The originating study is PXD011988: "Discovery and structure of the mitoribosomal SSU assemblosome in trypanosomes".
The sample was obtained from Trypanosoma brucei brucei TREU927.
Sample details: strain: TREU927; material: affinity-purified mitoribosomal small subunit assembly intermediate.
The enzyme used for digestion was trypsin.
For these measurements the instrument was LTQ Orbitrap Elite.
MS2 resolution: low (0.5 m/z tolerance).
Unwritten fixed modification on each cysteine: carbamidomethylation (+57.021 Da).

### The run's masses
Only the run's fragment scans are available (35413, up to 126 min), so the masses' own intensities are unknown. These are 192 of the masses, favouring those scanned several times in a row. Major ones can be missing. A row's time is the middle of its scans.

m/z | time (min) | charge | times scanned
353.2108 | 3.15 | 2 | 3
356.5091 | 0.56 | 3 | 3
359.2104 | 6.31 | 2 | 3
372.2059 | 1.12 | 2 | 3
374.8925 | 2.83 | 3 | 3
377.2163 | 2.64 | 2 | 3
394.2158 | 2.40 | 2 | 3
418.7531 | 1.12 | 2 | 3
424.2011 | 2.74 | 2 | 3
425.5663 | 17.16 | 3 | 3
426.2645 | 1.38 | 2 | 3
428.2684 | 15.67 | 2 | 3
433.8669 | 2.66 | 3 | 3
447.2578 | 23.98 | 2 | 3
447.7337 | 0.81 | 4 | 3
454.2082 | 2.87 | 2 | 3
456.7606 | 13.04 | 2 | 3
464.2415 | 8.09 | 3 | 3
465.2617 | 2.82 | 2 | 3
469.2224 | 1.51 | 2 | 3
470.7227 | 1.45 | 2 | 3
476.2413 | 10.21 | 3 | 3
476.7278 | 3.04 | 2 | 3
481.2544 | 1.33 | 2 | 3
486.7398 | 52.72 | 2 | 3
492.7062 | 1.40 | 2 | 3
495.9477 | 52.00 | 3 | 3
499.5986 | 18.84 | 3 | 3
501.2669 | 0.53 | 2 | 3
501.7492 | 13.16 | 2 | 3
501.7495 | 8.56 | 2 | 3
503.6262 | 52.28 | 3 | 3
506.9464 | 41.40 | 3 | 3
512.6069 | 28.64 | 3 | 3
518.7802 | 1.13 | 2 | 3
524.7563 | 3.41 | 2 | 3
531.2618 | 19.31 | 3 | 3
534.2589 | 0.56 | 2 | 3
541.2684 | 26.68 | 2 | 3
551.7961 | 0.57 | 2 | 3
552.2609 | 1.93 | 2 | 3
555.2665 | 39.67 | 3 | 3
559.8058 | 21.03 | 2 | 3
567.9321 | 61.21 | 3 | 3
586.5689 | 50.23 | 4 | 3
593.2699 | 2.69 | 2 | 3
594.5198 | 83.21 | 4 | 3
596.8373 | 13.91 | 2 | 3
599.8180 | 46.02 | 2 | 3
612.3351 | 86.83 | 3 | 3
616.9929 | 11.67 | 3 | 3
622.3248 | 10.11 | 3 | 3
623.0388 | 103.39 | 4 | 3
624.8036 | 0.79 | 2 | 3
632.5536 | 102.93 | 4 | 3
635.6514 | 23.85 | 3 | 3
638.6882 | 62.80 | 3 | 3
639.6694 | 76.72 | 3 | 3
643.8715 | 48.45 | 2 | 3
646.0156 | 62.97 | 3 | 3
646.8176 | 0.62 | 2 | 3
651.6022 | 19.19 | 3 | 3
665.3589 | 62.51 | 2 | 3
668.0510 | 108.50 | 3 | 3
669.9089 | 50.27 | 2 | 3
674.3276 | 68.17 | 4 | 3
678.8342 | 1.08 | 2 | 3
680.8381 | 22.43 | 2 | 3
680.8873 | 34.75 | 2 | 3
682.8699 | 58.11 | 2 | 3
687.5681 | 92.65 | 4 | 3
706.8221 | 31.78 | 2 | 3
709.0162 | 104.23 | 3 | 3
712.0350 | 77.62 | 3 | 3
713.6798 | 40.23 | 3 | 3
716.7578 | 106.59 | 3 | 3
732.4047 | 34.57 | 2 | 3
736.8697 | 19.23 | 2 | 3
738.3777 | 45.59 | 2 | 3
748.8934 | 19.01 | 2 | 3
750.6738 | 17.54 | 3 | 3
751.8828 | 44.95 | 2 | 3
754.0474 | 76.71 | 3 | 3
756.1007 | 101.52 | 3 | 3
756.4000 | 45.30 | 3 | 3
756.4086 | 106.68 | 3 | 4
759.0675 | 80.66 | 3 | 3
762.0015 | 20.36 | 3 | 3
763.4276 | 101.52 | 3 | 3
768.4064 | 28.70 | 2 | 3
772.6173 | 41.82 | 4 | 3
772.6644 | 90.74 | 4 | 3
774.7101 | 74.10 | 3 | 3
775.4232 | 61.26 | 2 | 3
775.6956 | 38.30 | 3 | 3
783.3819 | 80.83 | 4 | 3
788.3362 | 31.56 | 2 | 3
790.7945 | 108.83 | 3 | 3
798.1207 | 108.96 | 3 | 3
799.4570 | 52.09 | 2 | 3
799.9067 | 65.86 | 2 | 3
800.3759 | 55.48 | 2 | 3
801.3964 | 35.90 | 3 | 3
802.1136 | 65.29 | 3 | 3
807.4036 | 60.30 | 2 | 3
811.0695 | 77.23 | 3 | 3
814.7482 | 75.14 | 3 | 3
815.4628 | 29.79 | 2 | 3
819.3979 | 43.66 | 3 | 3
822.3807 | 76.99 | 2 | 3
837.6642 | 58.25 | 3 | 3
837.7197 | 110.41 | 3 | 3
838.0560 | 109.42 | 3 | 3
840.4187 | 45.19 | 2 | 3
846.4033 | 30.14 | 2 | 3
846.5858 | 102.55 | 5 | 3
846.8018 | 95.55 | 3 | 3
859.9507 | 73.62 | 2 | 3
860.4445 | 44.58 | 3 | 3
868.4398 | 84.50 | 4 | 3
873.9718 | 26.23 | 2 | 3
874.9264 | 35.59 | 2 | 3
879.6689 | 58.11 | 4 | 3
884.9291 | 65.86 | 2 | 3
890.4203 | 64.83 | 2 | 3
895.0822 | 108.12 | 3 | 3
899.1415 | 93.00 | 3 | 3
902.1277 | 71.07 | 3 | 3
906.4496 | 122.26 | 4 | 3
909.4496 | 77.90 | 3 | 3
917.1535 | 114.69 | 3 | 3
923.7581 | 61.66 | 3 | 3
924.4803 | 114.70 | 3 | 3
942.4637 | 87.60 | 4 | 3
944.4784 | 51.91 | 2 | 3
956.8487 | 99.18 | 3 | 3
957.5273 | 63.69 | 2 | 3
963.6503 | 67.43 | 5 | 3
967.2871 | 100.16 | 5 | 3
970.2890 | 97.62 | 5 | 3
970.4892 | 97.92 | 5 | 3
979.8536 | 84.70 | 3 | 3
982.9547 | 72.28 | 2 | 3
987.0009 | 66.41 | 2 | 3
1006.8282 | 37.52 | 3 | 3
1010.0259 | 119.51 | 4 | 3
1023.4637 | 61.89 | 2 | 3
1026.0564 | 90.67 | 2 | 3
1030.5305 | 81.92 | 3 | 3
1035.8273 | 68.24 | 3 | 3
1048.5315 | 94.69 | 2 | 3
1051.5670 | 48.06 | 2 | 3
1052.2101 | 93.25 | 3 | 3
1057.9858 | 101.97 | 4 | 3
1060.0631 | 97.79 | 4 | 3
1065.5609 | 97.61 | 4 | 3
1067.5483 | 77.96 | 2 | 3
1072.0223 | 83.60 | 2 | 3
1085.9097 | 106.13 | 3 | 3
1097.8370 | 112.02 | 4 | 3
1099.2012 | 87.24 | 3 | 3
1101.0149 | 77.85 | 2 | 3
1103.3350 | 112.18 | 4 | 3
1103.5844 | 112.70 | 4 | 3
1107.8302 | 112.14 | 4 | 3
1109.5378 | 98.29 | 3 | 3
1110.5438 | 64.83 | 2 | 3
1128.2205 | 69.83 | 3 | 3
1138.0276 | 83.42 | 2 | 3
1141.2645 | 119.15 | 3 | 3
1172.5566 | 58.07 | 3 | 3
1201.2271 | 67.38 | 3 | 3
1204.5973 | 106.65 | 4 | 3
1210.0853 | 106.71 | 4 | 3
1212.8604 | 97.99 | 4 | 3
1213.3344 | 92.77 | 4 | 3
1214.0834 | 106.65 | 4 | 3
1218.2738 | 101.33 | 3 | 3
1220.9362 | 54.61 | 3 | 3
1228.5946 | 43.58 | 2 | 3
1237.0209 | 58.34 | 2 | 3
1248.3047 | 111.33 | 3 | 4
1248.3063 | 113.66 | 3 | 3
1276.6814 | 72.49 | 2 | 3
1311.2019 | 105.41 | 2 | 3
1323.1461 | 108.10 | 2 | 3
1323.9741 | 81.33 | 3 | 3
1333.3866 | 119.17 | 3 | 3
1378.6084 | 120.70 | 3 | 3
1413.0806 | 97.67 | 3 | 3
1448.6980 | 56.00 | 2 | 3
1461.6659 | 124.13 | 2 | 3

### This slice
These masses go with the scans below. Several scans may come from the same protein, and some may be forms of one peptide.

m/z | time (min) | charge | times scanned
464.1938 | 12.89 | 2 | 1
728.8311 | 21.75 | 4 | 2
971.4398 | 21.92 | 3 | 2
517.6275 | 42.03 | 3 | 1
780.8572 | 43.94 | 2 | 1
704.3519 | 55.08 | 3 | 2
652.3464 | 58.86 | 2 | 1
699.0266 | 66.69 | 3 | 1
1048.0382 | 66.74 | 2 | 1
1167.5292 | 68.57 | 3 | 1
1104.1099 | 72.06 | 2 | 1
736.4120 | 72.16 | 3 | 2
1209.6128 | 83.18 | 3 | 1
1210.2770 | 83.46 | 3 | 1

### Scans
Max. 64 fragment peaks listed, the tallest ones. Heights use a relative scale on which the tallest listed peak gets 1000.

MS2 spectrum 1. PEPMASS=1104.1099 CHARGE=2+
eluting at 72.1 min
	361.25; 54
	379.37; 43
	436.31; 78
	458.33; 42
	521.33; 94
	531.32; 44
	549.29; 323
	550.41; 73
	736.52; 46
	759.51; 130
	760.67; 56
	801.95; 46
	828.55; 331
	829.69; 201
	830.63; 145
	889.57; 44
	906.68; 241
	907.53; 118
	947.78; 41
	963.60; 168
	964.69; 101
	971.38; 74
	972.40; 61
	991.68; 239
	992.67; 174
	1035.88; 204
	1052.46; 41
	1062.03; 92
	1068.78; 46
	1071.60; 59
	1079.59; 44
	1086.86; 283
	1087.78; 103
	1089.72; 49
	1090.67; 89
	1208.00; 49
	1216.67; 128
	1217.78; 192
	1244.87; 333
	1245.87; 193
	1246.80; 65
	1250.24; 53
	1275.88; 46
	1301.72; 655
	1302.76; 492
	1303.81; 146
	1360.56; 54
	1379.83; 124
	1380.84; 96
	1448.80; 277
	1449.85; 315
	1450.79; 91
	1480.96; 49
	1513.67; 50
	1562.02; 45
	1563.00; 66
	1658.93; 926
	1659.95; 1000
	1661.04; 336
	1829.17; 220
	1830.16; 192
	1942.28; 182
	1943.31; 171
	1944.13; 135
Interpreted peaks: {"361.25": "b3-H2O", "379.37": "b3", "436.31": "b4", "458.33": "y4", "521.33": "a5", "531.32": "b5-H2O", "549.29": "b5", "550.41": "b5 iso1", "759.51": "b7", "760.67": "b7 iso1", "828.55": "y7", "829.69": "y7 iso1", "889.57": "b8-NH3", "906.68": "b8", "907.53": "b8 iso1", "963.60": "b9", "964.69": "b9 iso1", "991.68": "y8", "992.67": "y8 iso1", "1035.88": "y19^2+", "1089.72": "a11", "1090.67": "y9", "1216.67": "b12", "1244.87": "y11", "1245.87": "y11 iso1", "1301.72": "y12", "1302.76": "y12 iso1", "1379.83": "b13", "1380.84": "b13 iso1", "1448.80": "y13", "1658.93": "y15", "1659.95": "y15 iso1", "1829.17": "y17", "1830.16": "y17 iso1", "1942.28": "y18", "1943.31": "y18 iso1"}
Possible peptides:
#1 HQIGLPLFGPGVYPLCVALR | firm
From: Uncharacterized protein (Tb05.26K5.20, Q57ZY2)

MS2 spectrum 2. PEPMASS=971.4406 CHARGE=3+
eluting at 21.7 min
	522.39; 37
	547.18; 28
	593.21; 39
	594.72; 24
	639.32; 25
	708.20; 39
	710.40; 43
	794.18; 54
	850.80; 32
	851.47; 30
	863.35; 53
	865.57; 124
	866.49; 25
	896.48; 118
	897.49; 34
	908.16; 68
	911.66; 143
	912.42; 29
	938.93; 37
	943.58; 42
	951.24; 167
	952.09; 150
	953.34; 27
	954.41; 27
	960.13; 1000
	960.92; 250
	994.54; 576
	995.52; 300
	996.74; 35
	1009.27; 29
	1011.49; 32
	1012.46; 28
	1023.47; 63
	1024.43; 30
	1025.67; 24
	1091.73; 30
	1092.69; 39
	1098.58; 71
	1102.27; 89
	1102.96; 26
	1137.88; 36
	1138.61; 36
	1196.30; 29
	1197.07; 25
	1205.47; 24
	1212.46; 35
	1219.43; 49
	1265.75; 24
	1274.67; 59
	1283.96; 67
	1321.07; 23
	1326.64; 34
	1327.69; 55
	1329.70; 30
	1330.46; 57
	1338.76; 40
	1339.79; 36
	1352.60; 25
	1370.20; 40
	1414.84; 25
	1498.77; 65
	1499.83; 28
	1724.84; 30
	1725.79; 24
Interpreted peaks: {"522.39": "b4", "639.32": "y5", "710.40": "y6", "794.18": "b14^2+", "865.57": "b7", "866.49": "b7 iso1", "896.48": "y8", "897.49": "y8 iso1", "911.66": "y17^2+", "951.24": "y18-H2O^2+ or b17^2+", "960.13": "y18^2+", "994.54": "b8", "995.52": "b8 iso1", "1009.27": "b18^2+", "1011.49": "y9", "1091.73": "b9", "1098.58": "y10", "1102.27": "b20^2+", "1196.30": "y22^2+", "1326.64": "y12", "1338.76": "y24^2+", "1414.84": "b12", "1498.77": "y14", "1499.83": "y14 iso1", "1724.84": "y16", "1725.79": "y16 iso1"}
Possible peptides:
#1 VHERPFVEPPPEGDNNSDGEAYETAR | firm
From: Uncharacterized protein (Tb08.28L1.130, Q57YZ6)

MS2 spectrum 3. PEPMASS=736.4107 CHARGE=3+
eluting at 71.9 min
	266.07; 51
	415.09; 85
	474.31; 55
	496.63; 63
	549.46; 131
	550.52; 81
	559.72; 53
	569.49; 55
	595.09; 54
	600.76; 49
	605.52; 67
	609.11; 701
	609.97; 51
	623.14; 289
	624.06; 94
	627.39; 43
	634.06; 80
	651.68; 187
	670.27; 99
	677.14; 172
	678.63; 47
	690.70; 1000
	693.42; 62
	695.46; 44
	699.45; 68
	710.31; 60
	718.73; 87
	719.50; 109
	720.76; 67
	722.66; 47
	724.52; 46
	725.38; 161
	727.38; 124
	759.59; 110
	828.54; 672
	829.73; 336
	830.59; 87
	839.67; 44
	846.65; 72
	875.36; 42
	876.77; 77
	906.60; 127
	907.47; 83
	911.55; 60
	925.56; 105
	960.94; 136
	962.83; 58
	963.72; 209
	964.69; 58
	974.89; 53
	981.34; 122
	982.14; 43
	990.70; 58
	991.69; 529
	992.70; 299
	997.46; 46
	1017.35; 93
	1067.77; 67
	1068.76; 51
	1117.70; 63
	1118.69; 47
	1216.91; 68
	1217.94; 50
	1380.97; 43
Same neutral mass as scan 1, in a different charge state and at about the same time. Recurring here: scan 1's b5, b7, b8, b9, b12, y7 and y8.
Interpreted peaks: {"415.09": "y7^2+", "549.46": "b5", "609.11": "b12^2+", "623.14": "y11^2+", "651.68": "y12^2+", "690.70": "b13^2+", "725.38": "y13^2+", "759.59": "b7", "828.54": "y7", "829.73": "y7 iso1", "906.60": "b8", "907.47": "b8 iso1", "960.94": "b18^2+", "963.72": "b9", "964.69": "b9 iso1", "991.69": "y8", "992.70": "y8 iso1", "1017.35": "b19^2+", "1117.70": "b11", "1118.69": "b11 iso1", "1216.91": "b12", "1217.94": "b12 iso1"}
Possible peptides:
#1 HQIGLPLFGPGVYPLCVALR | firm
From: Uncharacterized protein (Tb05.26K5.20, Q57ZY2)

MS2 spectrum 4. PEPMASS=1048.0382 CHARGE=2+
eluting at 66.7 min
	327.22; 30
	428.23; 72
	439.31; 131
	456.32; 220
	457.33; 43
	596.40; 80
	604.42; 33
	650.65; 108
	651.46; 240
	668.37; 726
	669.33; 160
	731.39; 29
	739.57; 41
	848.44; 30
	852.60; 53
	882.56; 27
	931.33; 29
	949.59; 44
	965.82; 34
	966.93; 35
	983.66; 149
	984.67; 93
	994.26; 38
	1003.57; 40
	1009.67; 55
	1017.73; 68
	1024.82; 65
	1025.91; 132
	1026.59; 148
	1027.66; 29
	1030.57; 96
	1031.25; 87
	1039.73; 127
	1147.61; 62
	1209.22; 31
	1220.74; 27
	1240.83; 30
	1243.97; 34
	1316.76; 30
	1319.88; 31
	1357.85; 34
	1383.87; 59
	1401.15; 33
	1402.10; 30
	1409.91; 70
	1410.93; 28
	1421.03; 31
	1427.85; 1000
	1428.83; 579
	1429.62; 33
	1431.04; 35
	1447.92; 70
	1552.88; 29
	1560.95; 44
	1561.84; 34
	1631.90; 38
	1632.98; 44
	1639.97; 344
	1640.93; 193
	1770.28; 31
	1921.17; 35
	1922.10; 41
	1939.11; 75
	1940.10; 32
Interpreted peaks: {"327.22": "b3", "439.31": "b4-NH3", "456.32": "b4", "457.33": "b4 iso1", "650.65": "b6-H2O", "651.46": "b6-NH3", "668.37": "b6", "669.33": "b6 iso1", "739.57": "b7", "848.44": "y8", "852.60": "b8", "949.59": "y9", "983.66": "b9", "984.67": "b9 iso1", "1316.76": "b12-H2O", "1409.91": "y13-H2O", "1427.85": "y13", "1428.83": "y13 iso1", "1447.92": "b13", "1560.95": "b14", "1561.84": "b14 iso1", "1631.90": "b15", "1632.98": "b15 iso1", "1639.97": "y15", "1640.93": "y15 iso1", "1939.11": "y18", "1940.10": "y18 iso1"}
Possible peptides:
#1 RGIEPDALMYTSLIATMGR | firm
From: Uncharacterized protein (Tb08.28L1.130, Q57YZ6)

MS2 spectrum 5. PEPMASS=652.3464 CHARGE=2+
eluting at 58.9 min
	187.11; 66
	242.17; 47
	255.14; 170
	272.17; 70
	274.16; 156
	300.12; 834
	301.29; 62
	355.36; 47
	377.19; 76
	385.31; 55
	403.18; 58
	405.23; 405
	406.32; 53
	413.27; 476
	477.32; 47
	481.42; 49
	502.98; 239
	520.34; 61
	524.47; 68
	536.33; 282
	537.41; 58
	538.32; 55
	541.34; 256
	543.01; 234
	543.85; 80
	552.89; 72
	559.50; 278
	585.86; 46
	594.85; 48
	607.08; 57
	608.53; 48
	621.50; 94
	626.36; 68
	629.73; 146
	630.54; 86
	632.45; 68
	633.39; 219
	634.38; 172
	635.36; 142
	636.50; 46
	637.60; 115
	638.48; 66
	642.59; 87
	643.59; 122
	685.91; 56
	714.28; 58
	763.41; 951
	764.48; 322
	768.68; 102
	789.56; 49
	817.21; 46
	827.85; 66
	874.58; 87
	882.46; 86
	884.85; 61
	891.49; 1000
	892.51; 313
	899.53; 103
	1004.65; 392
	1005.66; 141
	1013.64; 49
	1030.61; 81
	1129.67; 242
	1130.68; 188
Interpreted peaks: {"187.11": "b2", "272.17": "a3", "274.16": "y2", "300.12": "b3", "385.31": "a4", "405.23": "y3", "406.32": "y3 iso1", "413.27": "b4", "502.98": "y8^2+", "536.33": "y4", "537.41": "y4 iso1", "541.34": "b5", "559.50": "y9^2+", "594.85": "y10^2+", "633.39": "y5-NH3", "643.59": "precursor-H2O^2+", "763.41": "y6", "764.48": "y6 iso1", "882.46": "b8-NH3", "891.49": "y7", "892.51": "y7 iso1", "899.53": "b8", "1004.65": "y8", "1005.66": "y8 iso1", "1013.64": "b9-NH3", "1030.61": "b9", "1129.67": "b10", "1130.68": "b10 iso1"}
Possible peptides:
#1 DALLQLNMMVR | firm
From: Uncharacterized protein (Tb08.28L1.130, Q57YZ6)

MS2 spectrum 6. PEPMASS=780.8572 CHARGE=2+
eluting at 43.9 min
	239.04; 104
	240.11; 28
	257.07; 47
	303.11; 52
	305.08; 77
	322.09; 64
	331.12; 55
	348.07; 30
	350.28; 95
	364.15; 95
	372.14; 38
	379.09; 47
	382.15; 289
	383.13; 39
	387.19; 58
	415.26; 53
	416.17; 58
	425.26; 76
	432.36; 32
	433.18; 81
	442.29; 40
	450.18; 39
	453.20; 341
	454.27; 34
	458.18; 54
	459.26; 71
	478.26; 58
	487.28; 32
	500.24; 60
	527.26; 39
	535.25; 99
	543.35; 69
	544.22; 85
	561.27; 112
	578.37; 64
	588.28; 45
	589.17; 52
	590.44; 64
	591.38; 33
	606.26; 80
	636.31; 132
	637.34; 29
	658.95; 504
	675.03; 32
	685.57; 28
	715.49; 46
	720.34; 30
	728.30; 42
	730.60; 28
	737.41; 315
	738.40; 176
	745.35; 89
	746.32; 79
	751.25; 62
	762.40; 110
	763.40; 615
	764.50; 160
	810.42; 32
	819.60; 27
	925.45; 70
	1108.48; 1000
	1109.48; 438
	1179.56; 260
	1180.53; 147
Interpreted peaks: {"303.11": "y2", "364.15": "b3-H2O", "382.15": "b3", "383.13": "b3 iso1", "425.26": "a4", "453.20": "b4", "454.27": "b4 iso1", "590.44": "y9^2+", "636.31": "y4", "637.34": "y4 iso1", "658.95": "y10^2+", "715.49": "y11^2+", "751.25": "y5", "810.42": "b7", "925.45": "b8", "1108.48": "y8", "1109.48": "y8 iso1", "1179.56": "y9", "1180.53": "y9 iso1"}
Possible peptides:
#1 MLHAPMEDFWQR | firm
From: Uncharacterized protein (Tb05.26K5.20, Q57ZY2)

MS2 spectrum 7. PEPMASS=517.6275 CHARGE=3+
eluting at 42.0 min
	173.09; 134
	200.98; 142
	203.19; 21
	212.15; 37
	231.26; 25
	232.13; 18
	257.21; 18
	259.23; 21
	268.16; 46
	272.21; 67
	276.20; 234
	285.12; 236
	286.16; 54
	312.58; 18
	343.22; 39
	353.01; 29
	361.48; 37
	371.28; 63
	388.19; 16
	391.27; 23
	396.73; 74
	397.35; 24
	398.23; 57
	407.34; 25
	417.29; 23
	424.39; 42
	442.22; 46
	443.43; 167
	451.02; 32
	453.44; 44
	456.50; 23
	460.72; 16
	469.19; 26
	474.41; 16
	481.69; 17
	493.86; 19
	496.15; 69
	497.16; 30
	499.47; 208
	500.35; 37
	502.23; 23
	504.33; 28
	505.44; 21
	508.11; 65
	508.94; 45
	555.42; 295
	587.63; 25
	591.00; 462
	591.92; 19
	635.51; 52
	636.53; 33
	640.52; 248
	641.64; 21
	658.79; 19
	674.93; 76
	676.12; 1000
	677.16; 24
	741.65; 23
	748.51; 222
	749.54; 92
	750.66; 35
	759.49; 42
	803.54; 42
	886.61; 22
Interpreted peaks: {"173.09": "a2", "200.98": "b2", "272.21": "b3", "396.73": "y8^2+", "442.22": "b5", "453.44": "y9^2+", "499.47": "b6", "500.35": "b6 iso1", "555.42": "y11^2+", "591.00": "y12^2+", "640.52": "y13^2+", "676.12": "y14^2+", "759.49": "b8"}
Possible peptides:
#1 SLAVAGFLAPHVPSGK | firm
From: Uncharacterized protein (Tb05.26K5.20, Q57ZY2)

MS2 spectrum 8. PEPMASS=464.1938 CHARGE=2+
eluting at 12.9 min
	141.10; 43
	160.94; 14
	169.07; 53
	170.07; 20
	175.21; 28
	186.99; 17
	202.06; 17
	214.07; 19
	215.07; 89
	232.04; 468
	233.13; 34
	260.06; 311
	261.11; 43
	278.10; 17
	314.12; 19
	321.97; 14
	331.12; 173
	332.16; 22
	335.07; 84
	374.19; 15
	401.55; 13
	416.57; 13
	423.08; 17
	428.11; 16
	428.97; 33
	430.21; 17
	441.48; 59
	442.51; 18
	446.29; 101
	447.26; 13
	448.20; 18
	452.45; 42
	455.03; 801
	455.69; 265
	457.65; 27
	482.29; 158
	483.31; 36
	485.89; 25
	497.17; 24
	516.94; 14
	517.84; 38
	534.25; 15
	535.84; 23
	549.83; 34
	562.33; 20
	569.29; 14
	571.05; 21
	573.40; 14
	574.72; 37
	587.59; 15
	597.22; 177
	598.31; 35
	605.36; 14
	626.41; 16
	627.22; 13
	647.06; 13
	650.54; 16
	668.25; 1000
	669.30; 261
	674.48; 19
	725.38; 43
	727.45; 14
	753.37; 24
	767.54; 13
Interpreted peaks: {"175.21": "y1", "232.04": "a2", "260.06": "b2", "331.12": "b3", "335.07": "y2", "446.29": "b4", "447.26": "b4 iso1", "455.03": "precursor-H2O^2+", "482.29": "y3", "483.31": "y3 iso1", "597.22": "y4", "598.31": "y4 iso1", "668.25": "y5", "669.30": "y5 iso1", "753.37": "b6"}
Possible peptides:
#1 CVADFCR | firm
From: Uncharacterized protein (Tb05.26K5.20, Q57ZY2)

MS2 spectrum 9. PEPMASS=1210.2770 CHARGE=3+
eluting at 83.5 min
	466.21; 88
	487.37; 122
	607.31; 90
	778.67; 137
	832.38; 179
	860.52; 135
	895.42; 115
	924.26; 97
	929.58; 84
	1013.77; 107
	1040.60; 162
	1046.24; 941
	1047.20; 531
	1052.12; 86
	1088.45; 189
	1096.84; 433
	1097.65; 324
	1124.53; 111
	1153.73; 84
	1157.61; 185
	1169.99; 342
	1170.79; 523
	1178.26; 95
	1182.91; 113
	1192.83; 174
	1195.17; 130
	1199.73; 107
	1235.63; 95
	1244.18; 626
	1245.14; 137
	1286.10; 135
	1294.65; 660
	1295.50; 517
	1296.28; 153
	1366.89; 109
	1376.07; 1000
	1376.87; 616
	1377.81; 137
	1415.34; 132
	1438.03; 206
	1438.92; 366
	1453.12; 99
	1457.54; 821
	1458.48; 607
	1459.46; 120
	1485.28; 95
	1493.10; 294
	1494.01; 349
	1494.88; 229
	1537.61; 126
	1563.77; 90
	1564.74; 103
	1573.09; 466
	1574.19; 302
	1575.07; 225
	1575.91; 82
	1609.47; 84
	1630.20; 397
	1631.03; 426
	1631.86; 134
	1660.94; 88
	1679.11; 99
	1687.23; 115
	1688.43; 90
Interpreted peaks: {"466.21": "b5-NH3 or y8^2+", "1040.60": "b9", "1096.84": "y21^2+", "1124.53": "b10-NH3", "1157.61": "y11", "1170.79": "y22^2+", "1244.18": "y23^2+", "1294.65": "y24^2+", "1376.07": "y25^2+", "1438.92": "y14", "1457.54": "y26^2+", "1493.10": "y27^2+", "1573.09": "y28^2+", "1630.20": "y29^2+", "1687.23": "y30^2+"}
Possible peptides:
#1 VGVLNCAYYTFFTPFSGQHPALGAVELSLSPQ[+0.9840]R at M+1 | tentative
#2 VGVLNCAYYTFFTPFSGQ[+0.9840]HPALGAVELSLSPQR at M+1 | speculative
From: Uncharacterized protein (Tb05.26K5.20, Q57ZY2)

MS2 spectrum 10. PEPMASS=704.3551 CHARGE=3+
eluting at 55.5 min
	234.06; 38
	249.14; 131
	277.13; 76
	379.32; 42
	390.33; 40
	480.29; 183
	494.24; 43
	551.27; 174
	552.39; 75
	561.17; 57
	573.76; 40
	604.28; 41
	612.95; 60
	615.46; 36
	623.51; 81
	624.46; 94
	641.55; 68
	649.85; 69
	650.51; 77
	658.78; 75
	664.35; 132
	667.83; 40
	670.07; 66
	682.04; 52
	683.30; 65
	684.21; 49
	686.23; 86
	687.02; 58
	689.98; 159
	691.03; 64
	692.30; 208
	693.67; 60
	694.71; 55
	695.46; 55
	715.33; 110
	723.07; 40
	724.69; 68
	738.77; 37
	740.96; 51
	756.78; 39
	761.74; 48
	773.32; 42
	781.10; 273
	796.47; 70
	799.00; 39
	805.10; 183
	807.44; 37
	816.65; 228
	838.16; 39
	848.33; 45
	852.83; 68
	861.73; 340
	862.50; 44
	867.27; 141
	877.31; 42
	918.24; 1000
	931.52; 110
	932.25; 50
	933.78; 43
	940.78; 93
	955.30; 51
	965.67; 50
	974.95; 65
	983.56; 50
Interpreted peaks: {"379.32": "y3", "480.29": "y4", "551.27": "y5", "552.39": "y5 iso1", "573.76": "b10^2+", "624.46": "b11^2+", "664.35": "y6", "715.33": "b13-H2O^2+", "781.10": "b14^2+", "816.65": "b15^2+", "867.27": "b16^2+", "931.52": "b17-H2O^2+", "940.78": "b17^2+ or y17-H2O^2+", "983.56": "b9"}
Possible peptides:
#1 RGIEPDALMYTSLIATM[+15.9949]GR | firm
From: Uncharacterized protein (Tb08.28L1.130, Q57YZ6)

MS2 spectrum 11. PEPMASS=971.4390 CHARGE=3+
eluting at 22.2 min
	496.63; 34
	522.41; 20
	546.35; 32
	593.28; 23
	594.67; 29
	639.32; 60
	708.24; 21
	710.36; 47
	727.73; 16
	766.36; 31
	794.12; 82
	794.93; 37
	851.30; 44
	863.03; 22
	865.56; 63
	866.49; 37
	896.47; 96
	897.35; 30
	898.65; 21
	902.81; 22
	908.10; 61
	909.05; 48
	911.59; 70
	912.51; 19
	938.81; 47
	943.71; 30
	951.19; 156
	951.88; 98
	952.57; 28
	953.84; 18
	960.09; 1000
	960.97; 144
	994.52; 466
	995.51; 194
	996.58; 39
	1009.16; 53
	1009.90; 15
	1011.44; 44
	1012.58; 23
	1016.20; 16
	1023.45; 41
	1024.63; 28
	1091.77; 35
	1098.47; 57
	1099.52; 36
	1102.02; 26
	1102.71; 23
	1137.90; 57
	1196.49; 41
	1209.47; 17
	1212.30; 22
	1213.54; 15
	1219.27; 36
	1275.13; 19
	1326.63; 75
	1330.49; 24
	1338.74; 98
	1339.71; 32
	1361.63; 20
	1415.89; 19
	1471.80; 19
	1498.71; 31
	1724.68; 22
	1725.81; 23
Same precursor as scan 2. Shared peaks include scan 2's y9, y10, y12, y14, y16, y17^2+, y18^2+ and y24^2+.
Interpreted peaks: {"522.41": "b4", "546.35": "b9^2+", "639.32": "y5", "710.36": "y6", "766.36": "b6", "794.12": "b14^2+", "863.03": "y16^2+", "865.56": "b7", "866.49": "b7 iso1", "896.47": "y8", "897.35": "y8 iso1", "908.10": "b16^2+", "911.59": "y17^2+", "951.19": "y18-H2O^2+ or b17^2+", "960.09": "y18^2+", "994.52": "b8", "995.51": "b8 iso1", "1009.16": "b18^2+", "1011.44": "y9", "1012.58": "y9 iso1", "1098.47": "y10", "1099.52": "y10 iso1", "1102.02": "b20^2+", "1219.27": "b22^2+", "1326.63": "y12", "1338.74": "y24^2+", "1471.80": "b13", "1498.71": "y14", "1724.68": "y16", "1725.81": "y16 iso1"}
Possible peptides:
#1 VHERPFVEPPPEGDNNSDGEAYETAR | firm
From: Uncharacterized protein (Tb08.28L1.130, Q57YZ6)

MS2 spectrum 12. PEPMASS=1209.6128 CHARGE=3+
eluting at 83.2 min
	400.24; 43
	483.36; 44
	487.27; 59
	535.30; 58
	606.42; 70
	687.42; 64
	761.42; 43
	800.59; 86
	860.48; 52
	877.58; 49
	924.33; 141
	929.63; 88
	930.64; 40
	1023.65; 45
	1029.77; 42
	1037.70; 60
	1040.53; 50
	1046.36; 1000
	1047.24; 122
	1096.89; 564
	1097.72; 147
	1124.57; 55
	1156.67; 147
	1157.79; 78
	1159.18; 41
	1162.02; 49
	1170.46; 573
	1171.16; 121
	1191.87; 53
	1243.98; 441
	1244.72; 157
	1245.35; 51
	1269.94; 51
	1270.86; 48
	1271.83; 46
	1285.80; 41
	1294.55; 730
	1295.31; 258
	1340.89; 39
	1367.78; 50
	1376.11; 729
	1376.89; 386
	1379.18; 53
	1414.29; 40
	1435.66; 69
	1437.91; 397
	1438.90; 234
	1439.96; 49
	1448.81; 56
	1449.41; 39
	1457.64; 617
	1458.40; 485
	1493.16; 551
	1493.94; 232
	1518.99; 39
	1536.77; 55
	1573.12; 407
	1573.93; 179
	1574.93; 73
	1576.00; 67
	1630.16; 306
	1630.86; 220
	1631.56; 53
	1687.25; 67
Interpreted peaks: {"400.24": "y3", "483.36": "b5", "487.27": "y4", "687.42": "y6", "800.59": "y7", "860.48": "b8-NH3", "877.58": "b8", "924.33": "y18^2+", "929.63": "y8", "930.64": "y8 iso1", "1023.65": "b9-NH3", "1040.53": "b9", "1046.36": "y20^2+", "1096.89": "y21^2+", "1156.67": "y11", "1157.79": "y11 iso1", "1170.46": "y22^2+", "1243.98": "y23^2+", "1269.94": "y12", "1270.86": "y12 iso1", "1294.55": "y24^2+", "1376.11": "y25^2+", "1414.29": "b26^2+", "1435.66": "b12", "1437.91": "y14", "1438.90": "y14 iso1", "1457.64": "y26^2+", "1493.16": "y27^2+", "1536.77": "b13", "1573.12": "y28^2+", "1630.16": "y29^2+"}
Possible peptides:
#1 VGVLNCAYYTFFTPFSGQHPALGAVELSLSPQR | firm
From: Uncharacterized protein (Tb05.26K5.20, Q57ZY2)

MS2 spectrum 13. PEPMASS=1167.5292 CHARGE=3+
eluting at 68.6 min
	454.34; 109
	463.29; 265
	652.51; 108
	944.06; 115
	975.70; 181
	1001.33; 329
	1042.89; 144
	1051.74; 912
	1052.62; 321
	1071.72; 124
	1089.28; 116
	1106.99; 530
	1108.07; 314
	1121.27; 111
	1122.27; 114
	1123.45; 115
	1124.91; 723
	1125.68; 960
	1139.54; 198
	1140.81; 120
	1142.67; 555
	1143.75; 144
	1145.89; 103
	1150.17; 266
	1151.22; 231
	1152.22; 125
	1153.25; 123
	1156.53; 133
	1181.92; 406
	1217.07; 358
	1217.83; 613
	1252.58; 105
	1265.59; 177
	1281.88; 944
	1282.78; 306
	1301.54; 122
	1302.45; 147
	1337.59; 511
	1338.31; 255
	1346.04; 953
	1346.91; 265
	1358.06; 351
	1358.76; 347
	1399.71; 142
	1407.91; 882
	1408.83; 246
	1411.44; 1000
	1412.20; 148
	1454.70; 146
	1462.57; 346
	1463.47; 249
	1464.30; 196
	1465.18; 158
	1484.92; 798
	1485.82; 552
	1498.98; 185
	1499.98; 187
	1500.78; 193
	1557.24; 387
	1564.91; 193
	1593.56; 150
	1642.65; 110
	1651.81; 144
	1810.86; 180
Interpreted peaks: {"463.29": "y7^2+", "944.06": "y16^2+", "1001.33": "y17^2+", "1051.74": "y18^2+", "1124.91": "y19^2+", "1139.54": "b10", "1181.92": "y20^2+", "1217.07": "y21^2+", "1252.58": "b11", "1281.88": "y22^2+", "1346.04": "y23^2+", "1399.71": "b12", "1411.44": "y24^2+", "1484.92": "y25^2+", "1500.78": "b13", "1564.91": "y26^2+", "1593.56": "y27^2+"}
Possible peptides:
#1 LSDGCFMQEALFTNSSESEEDVVPPWRVDR | good
From: Uncharacterized protein (Tb05.26K5.20, Q57ZY2)

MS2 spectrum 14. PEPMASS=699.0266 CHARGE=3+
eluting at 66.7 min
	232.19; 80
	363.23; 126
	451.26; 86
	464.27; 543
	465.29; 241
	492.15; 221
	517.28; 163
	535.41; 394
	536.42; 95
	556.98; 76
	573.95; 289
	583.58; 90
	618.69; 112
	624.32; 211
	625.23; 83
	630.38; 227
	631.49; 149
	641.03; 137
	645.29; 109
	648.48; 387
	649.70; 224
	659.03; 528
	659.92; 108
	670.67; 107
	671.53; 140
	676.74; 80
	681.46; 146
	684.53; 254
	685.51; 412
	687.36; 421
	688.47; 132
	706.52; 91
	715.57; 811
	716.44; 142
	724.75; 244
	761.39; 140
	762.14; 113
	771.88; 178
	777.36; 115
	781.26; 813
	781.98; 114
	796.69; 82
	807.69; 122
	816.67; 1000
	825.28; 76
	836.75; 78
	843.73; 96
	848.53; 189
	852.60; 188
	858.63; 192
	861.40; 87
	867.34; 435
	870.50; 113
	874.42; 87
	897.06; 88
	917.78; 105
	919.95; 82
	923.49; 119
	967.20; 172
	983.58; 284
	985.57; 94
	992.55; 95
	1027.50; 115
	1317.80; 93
The same neutral mass as scan 4, in a different charge state and at about the same time. Shared peaks include scan 4's b8, b9 and y8.
Interpreted peaks: {"232.19": "y2", "363.23": "y3", "464.27": "y4", "535.41": "y5", "556.98": "y10^2+", "573.95": "b10^2+", "624.32": "b11^2+", "630.38": "y6-H2O", "648.48": "y6", "659.03": "b12-H2O^2+", "715.57": "b13-H2O^2+", "724.75": "b13^2+", "761.39": "y7", "781.26": "b14^2+", "807.69": "b15-H2O^2+", "816.67": "b15^2+", "848.53": "y8", "852.60": "b8", "867.34": "b16^2+", "983.58": "b9"}
Possible peptides:
#1 RGIEPDALMYTSLIATMGR | firm
From: Uncharacterized protein (Tb08.28L1.130, Q57YZ6)

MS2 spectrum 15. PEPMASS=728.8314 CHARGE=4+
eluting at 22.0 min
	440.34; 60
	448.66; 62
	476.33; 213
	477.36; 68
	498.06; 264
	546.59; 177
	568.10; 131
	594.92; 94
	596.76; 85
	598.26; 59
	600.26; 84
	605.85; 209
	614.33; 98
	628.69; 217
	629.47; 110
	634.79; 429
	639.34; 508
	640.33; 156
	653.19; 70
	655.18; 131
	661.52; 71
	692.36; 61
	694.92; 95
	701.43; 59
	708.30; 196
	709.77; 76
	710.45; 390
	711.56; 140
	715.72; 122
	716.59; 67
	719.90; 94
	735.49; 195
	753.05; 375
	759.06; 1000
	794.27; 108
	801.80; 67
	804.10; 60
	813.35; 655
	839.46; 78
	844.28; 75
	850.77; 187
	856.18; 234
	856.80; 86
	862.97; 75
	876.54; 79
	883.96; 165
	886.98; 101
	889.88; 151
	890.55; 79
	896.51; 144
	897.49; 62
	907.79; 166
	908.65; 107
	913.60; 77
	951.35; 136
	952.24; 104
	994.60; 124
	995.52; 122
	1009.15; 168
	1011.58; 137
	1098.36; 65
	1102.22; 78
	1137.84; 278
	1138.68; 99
Same neutral mass as scan 11, at another charge and at about the same time. The peaks in common include that scan's b14^2+, b18^2+, b20^2+, y5, y6, y8, y9 and y16^2+.
Interpreted peaks: {"476.33": "y4", "477.36": "y4 iso1", "498.06": "b8^2+", "546.59": "b9^2+", "594.92": "b10^2+", "634.79": "b17^3+", "639.34": "y5", "640.33": "y5 iso1", "710.45": "y6", "711.56": "y6 iso1", "759.06": "b21^3+", "794.27": "b14^2+", "813.35": "b22^3+", "839.46": "y7", "862.97": "y16^2+", "896.51": "y8", "897.49": "y8 iso1", "994.60": "b8", "1009.15": "b18^2+", "1011.58": "y9", "1102.22": "b20^2+", "1137.84": "b21^2+"}
Possible peptides:
#1 VHERPFVEPPPEGDNNSDGEAYETAR | firm
From: Uncharacterized protein (Tb08.28L1.130, Q57YZ6)

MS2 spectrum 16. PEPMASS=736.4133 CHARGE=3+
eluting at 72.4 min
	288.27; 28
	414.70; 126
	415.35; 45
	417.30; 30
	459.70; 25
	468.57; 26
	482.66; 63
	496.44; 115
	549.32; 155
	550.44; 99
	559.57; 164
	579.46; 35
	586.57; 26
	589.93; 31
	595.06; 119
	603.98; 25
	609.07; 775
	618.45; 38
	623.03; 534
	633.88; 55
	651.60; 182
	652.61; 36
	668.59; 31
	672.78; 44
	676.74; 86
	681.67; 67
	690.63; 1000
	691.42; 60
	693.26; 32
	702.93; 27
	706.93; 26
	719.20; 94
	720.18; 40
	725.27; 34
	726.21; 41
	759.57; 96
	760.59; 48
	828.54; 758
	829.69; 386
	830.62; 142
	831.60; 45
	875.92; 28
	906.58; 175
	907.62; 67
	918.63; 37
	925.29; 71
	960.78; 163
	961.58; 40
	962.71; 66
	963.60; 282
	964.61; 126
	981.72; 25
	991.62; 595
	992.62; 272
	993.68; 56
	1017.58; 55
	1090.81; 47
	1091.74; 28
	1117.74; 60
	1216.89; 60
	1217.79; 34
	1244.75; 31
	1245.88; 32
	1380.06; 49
The same precursor as scan 3. The peaks in common include scan 3's b12^2+, b13^2+, b18^2+, y7, y7^2+, y8, y11^2+ and y12^2+.
Interpreted peaks: {"288.27": "y2", "414.70": "y7^2+", "496.44": "y8^2+", "549.32": "b5", "559.57": "b11^2+", "609.07": "b12^2+", "623.03": "y11^2+", "651.60": "y12^2+", "690.63": "b13^2+", "759.57": "b7", "760.59": "b7 iso1", "828.54": "y7", "829.69": "y7 iso1", "906.58": "b8", "907.62": "b8 iso1", "925.29": "b17^2+", "960.78": "b18^2+", "963.60": "b9", "964.61": "b9 iso1", "991.62": "y8", "992.62": "y8 iso1", "1090.81": "y9", "1091.74": "y9 iso1", "1117.74": "b11", "1244.75": "y11"}
Possible peptides:
#1 HQIGLPLFGPGVYPLCVALR | firm
From: Uncharacterized protein (Tb05.26K5.20, Q57ZY2)

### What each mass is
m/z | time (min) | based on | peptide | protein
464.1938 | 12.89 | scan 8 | CVADFCR | Tb05.26K5.20
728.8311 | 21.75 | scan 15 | VHERPFVEPPPEGDNNSDGEAYETAR | Tb08.28L1.130
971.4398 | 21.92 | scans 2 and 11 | VHERPFVEPPPEGDNNSDGEAYETAR | Tb08.28L1.130
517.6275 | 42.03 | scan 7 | SLAVAGFLAPHVPSGK | Tb05.26K5.20
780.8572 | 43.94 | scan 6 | MLHAPMEDFWQR | Tb05.26K5.20
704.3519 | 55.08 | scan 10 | RGIEPDALMYTSLIATM[+15.9949]GR | Tb08.28L1.130
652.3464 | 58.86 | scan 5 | DALLQLNMMVR | Tb08.28L1.130
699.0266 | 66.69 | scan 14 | RGIEPDALMYTSLIATMGR | Tb08.28L1.130
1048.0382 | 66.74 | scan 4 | RGIEPDALMYTSLIATMGR | Tb08.28L1.130
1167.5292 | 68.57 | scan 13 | LSDGCFMQEALFTNSSESEEDVVPPWRVDR | Tb05.26K5.20
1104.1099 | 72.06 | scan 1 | HQIGLPLFGPGVYPLCVALR | Tb05.26K5.20
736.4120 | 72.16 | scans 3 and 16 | HQIGLPLFGPGVYPLCVALR | Tb05.26K5.20
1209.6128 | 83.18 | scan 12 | VGVLNCAYYTFFTPFSGQHPALGAVELSLSPQR | Tb05.26K5.20
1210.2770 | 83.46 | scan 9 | VGVLNCAYYTFFTPFSGQHPALGAVELSLSPQ[+0.9840]R at M+1 (uncertain) | Tb05.26K5.20

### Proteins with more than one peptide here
- Scans 1, 3, 6, 7, 8, 9, 12, 13 and 16: 6 peptides of Uncharacterized protein (Tb05.26K5.20, Q57ZY2). These scans cover residues 87-131, 196-248 and 291-310 of its 334 residues.
- Scans 2, 4, 5, 10, 11, 14 and 15: 3 peptides of Uncharacterized protein (Tb08.28L1.130, Q57YZ6). These scans cover residues 57-112 of its 796 residues.